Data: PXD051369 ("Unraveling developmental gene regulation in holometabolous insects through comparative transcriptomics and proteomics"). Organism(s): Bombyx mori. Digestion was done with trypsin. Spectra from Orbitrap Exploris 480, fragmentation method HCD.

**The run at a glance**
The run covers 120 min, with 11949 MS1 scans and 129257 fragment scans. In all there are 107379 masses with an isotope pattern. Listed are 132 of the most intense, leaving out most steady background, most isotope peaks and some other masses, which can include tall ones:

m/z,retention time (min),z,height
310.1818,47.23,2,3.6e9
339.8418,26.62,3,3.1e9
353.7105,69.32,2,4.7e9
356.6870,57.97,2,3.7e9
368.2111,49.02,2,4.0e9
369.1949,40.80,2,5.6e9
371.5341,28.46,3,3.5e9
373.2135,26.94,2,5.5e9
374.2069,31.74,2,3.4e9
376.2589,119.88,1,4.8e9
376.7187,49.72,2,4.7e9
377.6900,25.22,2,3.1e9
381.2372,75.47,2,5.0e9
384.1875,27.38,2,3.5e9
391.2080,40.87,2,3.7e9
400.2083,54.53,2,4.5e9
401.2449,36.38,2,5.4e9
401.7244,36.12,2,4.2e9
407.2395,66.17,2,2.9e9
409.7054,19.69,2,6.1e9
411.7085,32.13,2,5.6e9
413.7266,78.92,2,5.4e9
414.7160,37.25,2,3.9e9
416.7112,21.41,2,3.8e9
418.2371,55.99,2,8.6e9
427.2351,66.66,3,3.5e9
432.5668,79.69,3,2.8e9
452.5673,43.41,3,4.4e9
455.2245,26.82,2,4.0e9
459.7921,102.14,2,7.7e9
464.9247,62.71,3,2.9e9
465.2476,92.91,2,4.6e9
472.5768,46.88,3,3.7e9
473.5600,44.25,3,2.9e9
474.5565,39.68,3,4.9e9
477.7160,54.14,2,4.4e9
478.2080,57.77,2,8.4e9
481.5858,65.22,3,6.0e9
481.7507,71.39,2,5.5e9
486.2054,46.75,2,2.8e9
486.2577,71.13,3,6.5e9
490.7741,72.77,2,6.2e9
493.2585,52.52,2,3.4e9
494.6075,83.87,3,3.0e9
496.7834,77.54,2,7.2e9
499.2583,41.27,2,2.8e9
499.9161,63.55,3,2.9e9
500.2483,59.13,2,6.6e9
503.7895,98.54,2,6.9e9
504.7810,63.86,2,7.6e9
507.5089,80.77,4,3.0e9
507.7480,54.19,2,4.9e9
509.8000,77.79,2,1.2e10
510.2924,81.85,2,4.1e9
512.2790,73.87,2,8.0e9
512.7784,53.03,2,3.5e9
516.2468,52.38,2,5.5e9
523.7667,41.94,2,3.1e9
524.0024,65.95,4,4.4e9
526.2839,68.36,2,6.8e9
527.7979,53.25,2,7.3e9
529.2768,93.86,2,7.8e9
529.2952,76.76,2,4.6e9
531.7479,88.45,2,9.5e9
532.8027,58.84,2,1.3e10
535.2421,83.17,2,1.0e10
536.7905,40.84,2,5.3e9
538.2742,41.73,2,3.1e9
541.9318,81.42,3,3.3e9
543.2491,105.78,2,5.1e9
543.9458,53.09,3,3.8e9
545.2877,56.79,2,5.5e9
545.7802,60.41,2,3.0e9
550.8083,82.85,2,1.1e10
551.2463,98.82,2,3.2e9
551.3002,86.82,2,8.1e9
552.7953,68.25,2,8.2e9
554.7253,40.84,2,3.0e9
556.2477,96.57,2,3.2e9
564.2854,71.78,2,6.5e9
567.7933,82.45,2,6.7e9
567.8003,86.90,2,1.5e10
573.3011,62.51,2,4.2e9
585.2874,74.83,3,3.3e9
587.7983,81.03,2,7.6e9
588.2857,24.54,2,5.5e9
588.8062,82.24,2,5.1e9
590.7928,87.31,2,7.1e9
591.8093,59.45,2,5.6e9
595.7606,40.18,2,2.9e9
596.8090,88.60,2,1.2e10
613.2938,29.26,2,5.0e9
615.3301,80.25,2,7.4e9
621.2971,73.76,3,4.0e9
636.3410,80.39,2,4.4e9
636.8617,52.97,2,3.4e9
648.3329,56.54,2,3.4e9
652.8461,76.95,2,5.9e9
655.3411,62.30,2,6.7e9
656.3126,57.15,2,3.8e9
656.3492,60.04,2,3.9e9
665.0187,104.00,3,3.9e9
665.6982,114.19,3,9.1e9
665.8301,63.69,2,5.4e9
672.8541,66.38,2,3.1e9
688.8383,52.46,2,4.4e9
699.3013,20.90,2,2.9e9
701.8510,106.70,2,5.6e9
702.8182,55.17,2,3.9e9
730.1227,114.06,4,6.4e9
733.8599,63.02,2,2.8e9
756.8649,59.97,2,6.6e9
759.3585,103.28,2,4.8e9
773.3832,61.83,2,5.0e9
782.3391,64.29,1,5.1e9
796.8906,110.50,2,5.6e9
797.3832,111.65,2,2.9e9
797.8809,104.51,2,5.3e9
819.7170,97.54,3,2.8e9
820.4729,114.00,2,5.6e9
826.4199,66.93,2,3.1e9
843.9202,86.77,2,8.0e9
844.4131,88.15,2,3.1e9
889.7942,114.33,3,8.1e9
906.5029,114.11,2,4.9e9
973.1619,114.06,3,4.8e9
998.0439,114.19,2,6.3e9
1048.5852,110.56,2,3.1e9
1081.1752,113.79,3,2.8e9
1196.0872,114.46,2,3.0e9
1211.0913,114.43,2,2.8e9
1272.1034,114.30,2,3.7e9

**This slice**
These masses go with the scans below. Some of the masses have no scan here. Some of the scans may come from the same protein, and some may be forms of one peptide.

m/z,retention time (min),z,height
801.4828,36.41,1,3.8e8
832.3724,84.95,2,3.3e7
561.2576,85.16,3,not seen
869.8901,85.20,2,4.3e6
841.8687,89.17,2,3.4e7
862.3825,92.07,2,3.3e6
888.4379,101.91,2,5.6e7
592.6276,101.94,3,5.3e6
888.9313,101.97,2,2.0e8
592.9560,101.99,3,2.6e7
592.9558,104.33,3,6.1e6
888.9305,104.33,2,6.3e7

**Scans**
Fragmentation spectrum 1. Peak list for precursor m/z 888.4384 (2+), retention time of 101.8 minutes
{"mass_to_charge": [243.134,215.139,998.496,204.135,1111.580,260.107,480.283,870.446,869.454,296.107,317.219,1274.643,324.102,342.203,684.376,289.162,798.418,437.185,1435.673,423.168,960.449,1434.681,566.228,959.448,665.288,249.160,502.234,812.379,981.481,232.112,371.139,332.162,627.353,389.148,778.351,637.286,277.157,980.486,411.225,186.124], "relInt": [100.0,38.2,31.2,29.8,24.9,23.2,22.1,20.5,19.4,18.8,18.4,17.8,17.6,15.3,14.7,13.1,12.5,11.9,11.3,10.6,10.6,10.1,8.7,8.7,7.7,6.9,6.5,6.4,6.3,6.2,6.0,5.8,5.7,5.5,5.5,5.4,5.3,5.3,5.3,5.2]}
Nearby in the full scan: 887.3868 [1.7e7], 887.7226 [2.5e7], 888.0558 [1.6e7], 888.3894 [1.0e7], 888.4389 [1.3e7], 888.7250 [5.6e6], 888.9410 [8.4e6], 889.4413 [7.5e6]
Best hit: LEVC[Carbamidomethyl]YIEANGFYLGK
Posterior probability: 0.99
From: Apolipophorin protein (I, G1UIS8)
Ion assignments:
m/z 186.124: y2-H2O
m/z 204.135: y2
m/z 215.139: a2
m/z 232.112: internal VC[Carbamidomethyl]-CO
m/z 243.134: b2
m/z 249.160: internal YI-CO
m/z 260.107: internal VC[Carbamidomethyl]
m/z 277.157: internal YI
m/z 296.107: internal C[Carbamidomethyl]Y-CO
m/z 317.219: y3
m/z 324.102: internal C[Carbamidomethyl]Y
m/z 342.203: b3
m/z 371.139: internal EVC[Carbamidomethyl]-H2O
m/z 389.148: internal EVC[Carbamidomethyl]
m/z 423.168: internal VC[Carbamidomethyl]Y
m/z 437.185: internal C[Carbamidomethyl]YI
m/z 480.283: y4
m/z 502.234: b4
m/z 566.228: internal C[Carbamidomethyl]YIE
m/z 627.353: y5
m/z 684.376: y6
m/z 798.418: y7
m/z 869.454: y8
m/z 960.449: b8-H2O
m/z 980.486: y9-H2O
m/z 981.481: y9-H2O iso1
m/z 998.496: y9
m/z 1111.580: y10
m/z 1274.643: y11
m/z 1434.681: y12
m/z 1435.673: y12 iso1

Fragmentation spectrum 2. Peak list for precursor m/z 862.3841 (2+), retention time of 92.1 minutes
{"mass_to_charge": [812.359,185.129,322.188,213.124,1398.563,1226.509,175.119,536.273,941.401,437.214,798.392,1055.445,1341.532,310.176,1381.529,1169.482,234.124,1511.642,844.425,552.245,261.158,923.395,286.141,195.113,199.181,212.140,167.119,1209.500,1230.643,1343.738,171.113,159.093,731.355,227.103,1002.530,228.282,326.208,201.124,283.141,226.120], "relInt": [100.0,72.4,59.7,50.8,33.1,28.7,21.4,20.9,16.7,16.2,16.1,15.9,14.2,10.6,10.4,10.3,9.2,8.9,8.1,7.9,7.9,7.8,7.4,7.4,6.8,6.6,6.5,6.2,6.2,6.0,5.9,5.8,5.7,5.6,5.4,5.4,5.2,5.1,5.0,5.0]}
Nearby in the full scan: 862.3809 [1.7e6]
Best hit: [Acetyl]-GLLGDGNNEPYDDFR
Posterior probability: 0.85
From: Apolipophorin protein (I, G1UIS8)
Ion assignments:
m/z 171.113: internal LG
m/z 175.119: y1
m/z 185.129: a2
m/z 195.113: b2-H2O
m/z 213.124: b2
m/z 227.103: internal EP
m/z 286.141: internal LGD
m/z 322.188: y2
m/z 326.208: b3
m/z 437.214: y3
m/z 552.245: y4
m/z 812.359: y6
m/z 923.395: y7-H2O
m/z 941.401: y7
m/z 1055.445: y8
m/z 1169.482: y9
m/z 1226.509: y10
m/z 1341.532: y11
m/z 1381.529: y12-NH3
m/z 1398.563: y12
m/z 1511.642: y13

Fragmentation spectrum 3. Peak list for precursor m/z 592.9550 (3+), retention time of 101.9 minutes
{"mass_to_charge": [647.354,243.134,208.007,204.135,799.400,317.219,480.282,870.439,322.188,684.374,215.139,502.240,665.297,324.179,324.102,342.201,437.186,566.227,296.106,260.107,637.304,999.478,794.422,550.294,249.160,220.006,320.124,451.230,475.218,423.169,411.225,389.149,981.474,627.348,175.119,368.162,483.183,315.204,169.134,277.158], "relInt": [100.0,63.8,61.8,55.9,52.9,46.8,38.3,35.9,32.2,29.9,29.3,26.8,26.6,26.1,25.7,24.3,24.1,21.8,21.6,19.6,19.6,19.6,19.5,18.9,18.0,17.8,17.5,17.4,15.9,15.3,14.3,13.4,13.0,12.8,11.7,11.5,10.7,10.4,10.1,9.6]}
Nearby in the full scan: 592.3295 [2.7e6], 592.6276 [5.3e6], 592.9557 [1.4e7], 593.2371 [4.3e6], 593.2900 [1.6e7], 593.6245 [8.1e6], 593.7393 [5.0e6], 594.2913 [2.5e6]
Compared with scan 1, the neutral mass is about 0.98 Da heavier. Recurring here: scan 1's b2, b3, y2, y3, y4, y5 and y6. Shifted by that mass: scan 1's y7 to 799.400, y8 to 870.439, y9 to 999.478.
Best hit: LEVC[Carbamidomethyl]YIEAN[Deamidated]GFYLGK
Posterior probability: 0.99
From: Apolipophorin protein (I, G1UIS8)
Ion assignments:
m/z 204.135: y2
m/z 215.139: a2
m/z 243.134: b2
m/z 260.107: internal VC[Carbamidomethyl]
m/z 296.106: internal C[Carbamidomethyl]Y-CO
m/z 317.219: y3
m/z 320.124: internal N[Deamidated]GF
m/z 324.102: internal C[Carbamidomethyl]Y
m/z 342.201: b3
m/z 368.162: internal GFY
m/z 389.149: internal EVC[Carbamidomethyl]
m/z 423.169: internal VC[Carbamidomethyl]Y
m/z 437.186: internal C[Carbamidomethyl]YI
m/z 480.282: y4
m/z 566.227: internal C[Carbamidomethyl]YIE
m/z 627.348: y5
m/z 637.304: a5
m/z 665.297: b5
m/z 684.374: y6
m/z 799.400: y7
m/z 870.439: y8
m/z 981.474: y9-H2O
m/z 999.478: y9

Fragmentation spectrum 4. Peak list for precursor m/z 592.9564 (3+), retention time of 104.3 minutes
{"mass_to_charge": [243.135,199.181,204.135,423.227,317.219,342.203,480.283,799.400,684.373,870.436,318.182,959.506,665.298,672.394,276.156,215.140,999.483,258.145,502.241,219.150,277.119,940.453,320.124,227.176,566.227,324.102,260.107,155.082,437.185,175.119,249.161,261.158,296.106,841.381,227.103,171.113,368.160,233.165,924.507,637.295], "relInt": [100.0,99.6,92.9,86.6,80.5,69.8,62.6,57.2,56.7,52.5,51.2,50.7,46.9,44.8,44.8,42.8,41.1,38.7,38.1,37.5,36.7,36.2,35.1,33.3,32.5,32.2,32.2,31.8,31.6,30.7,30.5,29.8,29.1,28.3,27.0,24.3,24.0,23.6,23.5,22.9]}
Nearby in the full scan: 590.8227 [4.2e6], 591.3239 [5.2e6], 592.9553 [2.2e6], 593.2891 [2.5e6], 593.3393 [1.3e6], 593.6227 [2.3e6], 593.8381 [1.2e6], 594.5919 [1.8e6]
Same precursor as scan 3, but 2 min later. The peaks in common include that scan's b5, y2, y3, y4, y6, y7, y8 and y9.
Best hit: LEVC[Carbamidomethyl]YIEAN[Deamidated]GFYLGK
Posterior probability: 0.99
From: Apolipophorin protein (I, G1UIS8)
Ion assignments:
m/z 171.113: internal LG
m/z 204.135: y2
m/z 215.140: a2
m/z 243.135: b2
m/z 260.107: internal VC[Carbamidomethyl]
m/z 296.106: internal C[Carbamidomethyl]Y-CO
m/z 317.219: y3
m/z 320.124: internal N[Deamidated]GF
m/z 324.102: internal C[Carbamidomethyl]Y
m/z 342.203: b3
m/z 368.160: internal GFY
m/z 437.185: internal C[Carbamidomethyl]YI
m/z 480.283: y4
m/z 566.227: internal C[Carbamidomethyl]YIE
m/z 665.298: b5
m/z 684.373: y6
m/z 799.400: y7
m/z 870.436: y8
m/z 999.483: y9

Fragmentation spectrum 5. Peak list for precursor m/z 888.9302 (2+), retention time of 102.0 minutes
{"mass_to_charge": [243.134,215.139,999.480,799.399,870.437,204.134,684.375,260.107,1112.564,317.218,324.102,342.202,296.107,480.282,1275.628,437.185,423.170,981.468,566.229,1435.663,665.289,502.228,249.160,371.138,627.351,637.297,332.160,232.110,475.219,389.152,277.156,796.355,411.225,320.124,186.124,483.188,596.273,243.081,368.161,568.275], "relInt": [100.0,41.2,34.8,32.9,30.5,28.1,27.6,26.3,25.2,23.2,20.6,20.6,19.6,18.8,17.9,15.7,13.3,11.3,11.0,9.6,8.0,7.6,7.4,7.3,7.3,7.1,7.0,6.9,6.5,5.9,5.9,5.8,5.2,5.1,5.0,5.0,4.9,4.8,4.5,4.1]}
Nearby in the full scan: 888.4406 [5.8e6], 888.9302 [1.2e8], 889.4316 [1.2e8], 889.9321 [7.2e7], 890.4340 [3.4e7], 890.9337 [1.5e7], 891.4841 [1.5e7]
Same neutral mass as scan 4, in a different charge state, but 2 min earlier. The peaks in common include that scan's b3, y2, y3, y4, y6, y7, y8 and y9.
Best hit: LEVC[Carbamidomethyl]YIEAN[Deamidated]GFYLGK
Posterior probability: 0.99
From: Apolipophorin protein (I, G1UIS8)
Ion assignments:
m/z 186.124: y2-H2O
m/z 204.134: y2
m/z 215.139: a2
m/z 232.110: internal VC[Carbamidomethyl]-CO
m/z 243.134: b2
m/z 249.160: internal YI-CO
m/z 260.107: internal VC[Carbamidomethyl]
m/z 277.156: internal YI
m/z 296.107: internal C[Carbamidomethyl]Y-CO
m/z 317.218: y3
m/z 320.124: internal N[Deamidated]GF
m/z 324.102: internal C[Carbamidomethyl]Y
m/z 342.202: b3
m/z 368.161: internal GFY
m/z 371.138: internal EVC[Carbamidomethyl]-H2O
m/z 389.152: internal EVC[Carbamidomethyl]
m/z 423.170: internal VC[Carbamidomethyl]Y
m/z 437.185: internal C[Carbamidomethyl]YI
m/z 480.282: y4
m/z 483.188: internal N[Deamidated]GFY
m/z 566.229: internal C[Carbamidomethyl]YIE
m/z 627.351: y5
m/z 684.375: y6
m/z 799.399: y7
m/z 870.437: y8
m/z 981.468: y9-H2O
m/z 999.480: y9
m/z 1112.564: y10
m/z 1275.628: y11
m/z 1435.663: y12

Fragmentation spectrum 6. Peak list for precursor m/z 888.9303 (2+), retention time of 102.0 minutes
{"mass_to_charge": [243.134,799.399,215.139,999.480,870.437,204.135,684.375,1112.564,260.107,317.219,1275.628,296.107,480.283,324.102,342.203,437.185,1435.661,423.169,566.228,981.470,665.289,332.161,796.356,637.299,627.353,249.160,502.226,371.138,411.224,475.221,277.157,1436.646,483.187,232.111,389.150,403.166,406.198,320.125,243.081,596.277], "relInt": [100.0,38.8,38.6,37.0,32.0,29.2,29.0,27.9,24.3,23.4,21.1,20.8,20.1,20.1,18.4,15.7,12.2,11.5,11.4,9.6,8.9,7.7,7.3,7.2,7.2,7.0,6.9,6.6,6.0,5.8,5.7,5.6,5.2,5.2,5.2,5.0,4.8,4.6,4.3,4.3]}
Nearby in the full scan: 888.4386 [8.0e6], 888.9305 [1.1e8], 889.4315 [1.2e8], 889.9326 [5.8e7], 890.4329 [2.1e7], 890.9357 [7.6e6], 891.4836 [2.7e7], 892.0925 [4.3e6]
Same precursor as scan 5 and at about the same time. Recurring here: scan 5's y5, y6, y7, y8, y9, y10, y11 and y12.
Best hit: LEVC[Carbamidomethyl]YIEAN[Deamidated]GFYLGK
Posterior probability: 0.99
From: Apolipophorin protein (I, G1UIS8)
Ion assignments:
m/z 204.135: y2
m/z 215.139: a2
m/z 232.111: internal VC[Carbamidomethyl]-CO
m/z 243.134: b2
m/z 249.160: internal YI-CO
m/z 260.107: internal VC[Carbamidomethyl]
m/z 277.157: internal YI
m/z 296.107: internal C[Carbamidomethyl]Y-CO
m/z 317.219: y3
m/z 320.125: internal N[Deamidated]GF
m/z 324.102: internal C[Carbamidomethyl]Y
m/z 342.203: b3
m/z 371.138: internal EVC[Carbamidomethyl]-H2O
m/z 389.150: internal EVC[Carbamidomethyl]
m/z 406.198: internal YIE
m/z 423.169: internal VC[Carbamidomethyl]Y
m/z 437.185: internal C[Carbamidomethyl]YI
m/z 480.283: y4
m/z 483.187: internal N[Deamidated]GFY
m/z 566.228: internal C[Carbamidomethyl]YIE
m/z 627.353: y5
m/z 684.375: y6
m/z 799.399: y7
m/z 870.437: y8
m/z 981.470: y9-H2O
m/z 999.480: y9
m/z 1112.564: y10
m/z 1275.628: y11
m/z 1435.661: y12

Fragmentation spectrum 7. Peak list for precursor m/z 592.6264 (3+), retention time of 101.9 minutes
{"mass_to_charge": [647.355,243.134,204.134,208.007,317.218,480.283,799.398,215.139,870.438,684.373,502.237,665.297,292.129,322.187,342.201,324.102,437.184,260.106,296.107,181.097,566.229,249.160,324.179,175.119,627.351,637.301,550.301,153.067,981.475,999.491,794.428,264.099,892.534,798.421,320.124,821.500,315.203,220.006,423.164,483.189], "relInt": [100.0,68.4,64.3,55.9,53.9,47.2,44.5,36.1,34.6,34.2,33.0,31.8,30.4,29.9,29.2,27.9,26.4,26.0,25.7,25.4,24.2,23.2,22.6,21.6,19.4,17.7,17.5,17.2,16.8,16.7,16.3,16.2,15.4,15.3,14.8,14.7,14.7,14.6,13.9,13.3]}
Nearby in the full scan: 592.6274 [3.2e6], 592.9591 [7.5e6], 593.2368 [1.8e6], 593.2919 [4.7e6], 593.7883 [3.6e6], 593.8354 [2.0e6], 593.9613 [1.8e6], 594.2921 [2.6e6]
Same neutral mass as scan 1, in a different charge state and at about the same time. Recurring here: scan 1's b3, b4, y2, y3, y4, y5, y6 and y7.
Best hit: LEVC[Carbamidomethyl]YIEANGFYLGK
Posterior probability: 0.99
From: Apolipophorin protein (I, G1UIS8)
Ion assignments:
m/z 204.134: y2
m/z 215.139: a2
m/z 243.134: b2
m/z 317.218: y3
m/z 342.201: b3
m/z 437.184: internal C[Carbamidomethyl]YI
m/z 480.283: y4
m/z 502.237: b4
m/z 566.229: internal C[Carbamidomethyl]YIE
m/z 627.351: y5
m/z 637.301: a5
m/z 665.297: b5
m/z 684.373: y6
m/z 798.421: y7
m/z 981.475: y9-NH3

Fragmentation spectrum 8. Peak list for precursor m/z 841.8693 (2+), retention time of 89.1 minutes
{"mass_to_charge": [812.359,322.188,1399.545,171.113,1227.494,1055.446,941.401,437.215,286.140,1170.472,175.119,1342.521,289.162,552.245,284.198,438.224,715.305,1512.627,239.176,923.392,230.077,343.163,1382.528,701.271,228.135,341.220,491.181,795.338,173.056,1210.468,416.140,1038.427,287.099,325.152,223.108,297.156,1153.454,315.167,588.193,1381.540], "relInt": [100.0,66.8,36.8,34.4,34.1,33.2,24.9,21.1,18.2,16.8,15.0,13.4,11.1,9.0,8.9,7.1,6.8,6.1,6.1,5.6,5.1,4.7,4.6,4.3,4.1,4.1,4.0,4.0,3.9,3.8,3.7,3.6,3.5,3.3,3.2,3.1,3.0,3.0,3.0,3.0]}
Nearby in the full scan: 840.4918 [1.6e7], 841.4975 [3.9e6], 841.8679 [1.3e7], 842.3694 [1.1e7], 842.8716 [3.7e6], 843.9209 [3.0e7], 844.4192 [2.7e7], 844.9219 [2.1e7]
Against scan 2, this peptide measures about 41.03 Da lighter. The peaks in common include scan 2's y1, y2, y3, y4, y6, y7 and y8.
Best hit: GLLGDGN[Deamidated]NEPYDDFR
Posterior probability: 0.98
From: Apolipophorin protein (I, G1UIS8)
Ion assignments:
m/z 171.113: b2
m/z 173.056: internal GD
m/z 175.119: y1
m/z 230.077: internal N[Deamidated]N
m/z 284.198: b3
m/z 286.140: internal LGD
m/z 287.099: internal GN[Deamidated]N
m/z 322.188: y2
m/z 341.220: b4
m/z 343.163: internal LGDG
m/z 416.140: internal GN[Deamidated]NE
m/z 437.215: y3
m/z 491.181: internal PYDD
m/z 552.245: y4
m/z 715.305: y5
m/z 795.338: y6-NH3
m/z 812.359: y6
m/z 923.392: y7-H2O
m/z 941.401: y7
m/z 1038.427: y8-NH3
m/z 1055.446: y8
m/z 1153.454: y9-NH3
m/z 1170.472: y9
m/z 1210.468: y10-NH3
m/z 1227.494: y10
m/z 1342.521: y11
m/z 1381.540: y12-H2O
m/z 1382.528: y12-NH3
m/z 1399.545: y12
m/z 1512.627: y13

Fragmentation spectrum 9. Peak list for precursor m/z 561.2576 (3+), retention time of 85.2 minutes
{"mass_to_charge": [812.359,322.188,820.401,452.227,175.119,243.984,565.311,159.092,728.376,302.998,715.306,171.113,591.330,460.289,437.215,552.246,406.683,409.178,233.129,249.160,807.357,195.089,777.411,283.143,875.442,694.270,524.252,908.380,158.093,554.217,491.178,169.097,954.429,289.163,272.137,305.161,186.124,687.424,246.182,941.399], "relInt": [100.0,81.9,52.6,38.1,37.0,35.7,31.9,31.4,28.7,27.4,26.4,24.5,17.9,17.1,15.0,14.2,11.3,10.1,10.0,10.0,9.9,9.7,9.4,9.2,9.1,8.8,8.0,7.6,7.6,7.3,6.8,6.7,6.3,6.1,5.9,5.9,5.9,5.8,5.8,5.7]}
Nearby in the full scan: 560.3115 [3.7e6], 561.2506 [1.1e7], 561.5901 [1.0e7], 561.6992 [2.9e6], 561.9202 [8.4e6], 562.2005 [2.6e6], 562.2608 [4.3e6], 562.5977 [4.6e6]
Relative to scan 8, the neutral mass is about 0.97 Da lighter. Shared peaks include that scan's b2, y1, y2, y3, y4, y5, y6 and y7.
Best hit: GLLGDGNNEPYDDFR
Posterior probability: 0.90
From: Apolipophorin protein (I, G1UIS8)
Ion assignments:
m/z 158.093: y1-NH3
m/z 171.113: b2
m/z 175.119: y1
m/z 305.161: y2-NH3
m/z 322.188: y2
m/z 406.683: y6++
m/z 437.215: y3
m/z 491.178: internal PYDD
m/z 552.246: y4
m/z 715.306: y5
m/z 812.359: y6
m/z 941.399: y7

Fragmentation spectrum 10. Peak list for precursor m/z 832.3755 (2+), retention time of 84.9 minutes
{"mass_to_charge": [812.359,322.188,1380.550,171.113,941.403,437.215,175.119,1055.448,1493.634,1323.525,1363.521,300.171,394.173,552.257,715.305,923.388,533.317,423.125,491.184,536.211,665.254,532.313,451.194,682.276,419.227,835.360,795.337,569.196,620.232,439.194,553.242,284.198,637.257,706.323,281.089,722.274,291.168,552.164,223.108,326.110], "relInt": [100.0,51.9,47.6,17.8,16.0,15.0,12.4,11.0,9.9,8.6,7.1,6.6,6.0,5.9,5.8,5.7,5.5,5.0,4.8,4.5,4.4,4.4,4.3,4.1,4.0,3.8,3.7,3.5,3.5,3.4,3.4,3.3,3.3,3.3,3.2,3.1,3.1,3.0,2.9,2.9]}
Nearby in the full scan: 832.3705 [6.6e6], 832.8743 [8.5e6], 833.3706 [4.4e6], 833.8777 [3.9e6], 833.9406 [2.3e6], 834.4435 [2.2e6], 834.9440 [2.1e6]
Relative to scan 9, this peptide measures about 18.01 Da lighter. The peaks in common include scan 9's b2, y1, y2, y3, y5, y6 and y7.
Best hit: GLLGD[Dehydrated]GNNEPYDDFR
Posterior probability: 0.85
From: Apolipophorin protein (I, G1UIS8)
Ion assignments:
m/z 171.113: b2
m/z 175.119: y1
m/z 284.198: b3
m/z 322.188: y2
m/z 326.110: internal GD[Dehydrated]GN
m/z 437.215: y3
m/z 706.323: b8-NH3
m/z 715.305: y5
m/z 795.337: y6-NH3
m/z 812.359: y6
m/z 835.360: b9-NH3
m/z 923.388: y7-H2O
m/z 941.403: y7
m/z 1055.448: y8
m/z 1323.525: y11
m/z 1363.521: y12-NH3
m/z 1380.550: y12
m/z 1493.634: y13

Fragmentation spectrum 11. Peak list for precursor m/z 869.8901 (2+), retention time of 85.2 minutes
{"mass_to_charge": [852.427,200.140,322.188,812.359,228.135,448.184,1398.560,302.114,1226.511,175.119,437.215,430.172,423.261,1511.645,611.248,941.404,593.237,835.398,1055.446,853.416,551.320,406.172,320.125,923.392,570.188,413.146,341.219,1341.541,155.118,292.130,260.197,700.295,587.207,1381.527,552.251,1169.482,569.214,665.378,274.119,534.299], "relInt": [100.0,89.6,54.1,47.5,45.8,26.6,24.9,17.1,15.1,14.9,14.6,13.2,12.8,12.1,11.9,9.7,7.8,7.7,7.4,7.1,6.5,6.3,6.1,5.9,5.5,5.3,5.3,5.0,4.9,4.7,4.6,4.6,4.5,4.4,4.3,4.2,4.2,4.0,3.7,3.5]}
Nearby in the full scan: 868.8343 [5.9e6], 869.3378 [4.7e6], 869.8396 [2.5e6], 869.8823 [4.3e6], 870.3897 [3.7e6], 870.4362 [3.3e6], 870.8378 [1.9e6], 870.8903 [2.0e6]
Against scan 9, this peptide measures about 57.01 Da heavier. Recurring here: that scan's y1, y2, y3, y6 and y7. Moved by the same mass: scan 9's b2 to 228.135.
Best hit: [Carbamidomethyl]-GLLGDGNNEPYDDFR
Posterior probability: 0.70
From: Apolipophorin protein (I, G1UIS8), if the peptide is right
Ion assignments:
m/z 175.119: y1
m/z 200.140: a2
m/z 228.135: b2
m/z 322.188: y2
m/z 341.219: b3
m/z 437.215: y3
m/z 812.359: y6
m/z 923.392: y7-H2O
m/z 941.404: y7
m/z 1055.446: y8
m/z 1169.482: y9
m/z 1226.511: y10
m/z 1341.541: y11
m/z 1381.527: y12-NH3
m/z 1398.560: y12
m/z 1511.645: y13

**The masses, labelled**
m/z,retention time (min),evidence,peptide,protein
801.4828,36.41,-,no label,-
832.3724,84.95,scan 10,GLLGD[Dehydrated]GNNEPYDDFR,I
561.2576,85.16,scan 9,GLLGDGNNEPYDDFR,I
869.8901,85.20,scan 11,[Carbamidomethyl]-GLLGDGNNEPYDDFR (uncertain),"I, if the peptide is right"
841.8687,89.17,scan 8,GLLGDGN[Deamidated]NEPYDDFR,I
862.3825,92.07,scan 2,[Acetyl]-GLLGDGNNEPYDDFR,I
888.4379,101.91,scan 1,LEVC[Carbamidomethyl]YIEANGFYLGK,I
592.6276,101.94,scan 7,LEVC[Carbamidomethyl]YIEANGFYLGK,I
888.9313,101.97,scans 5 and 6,LEVC[Carbamidomethyl]YIEAN[Deamidated]GFYLGK,I
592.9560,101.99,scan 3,LEVC[Carbamidomethyl]YIEAN[Deamidated]GFYLGK,I
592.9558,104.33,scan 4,LEVC[Carbamidomethyl]YIEAN[Deamidated]GFYLGK,I
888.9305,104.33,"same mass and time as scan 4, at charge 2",LEVC[Carbamidomethyl]YIEAN[Deamidated]GFYLGK,I

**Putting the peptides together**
- Scans 1, 2, 3, 4, 5, 6, 7, 8, 9 and 10: 2 peptides of Apolipophorin protein (I, G1UIS8). These scans cover residues 2855-2869 and 2872-2886 of its 3317 residues. Scan 11 may belong here too.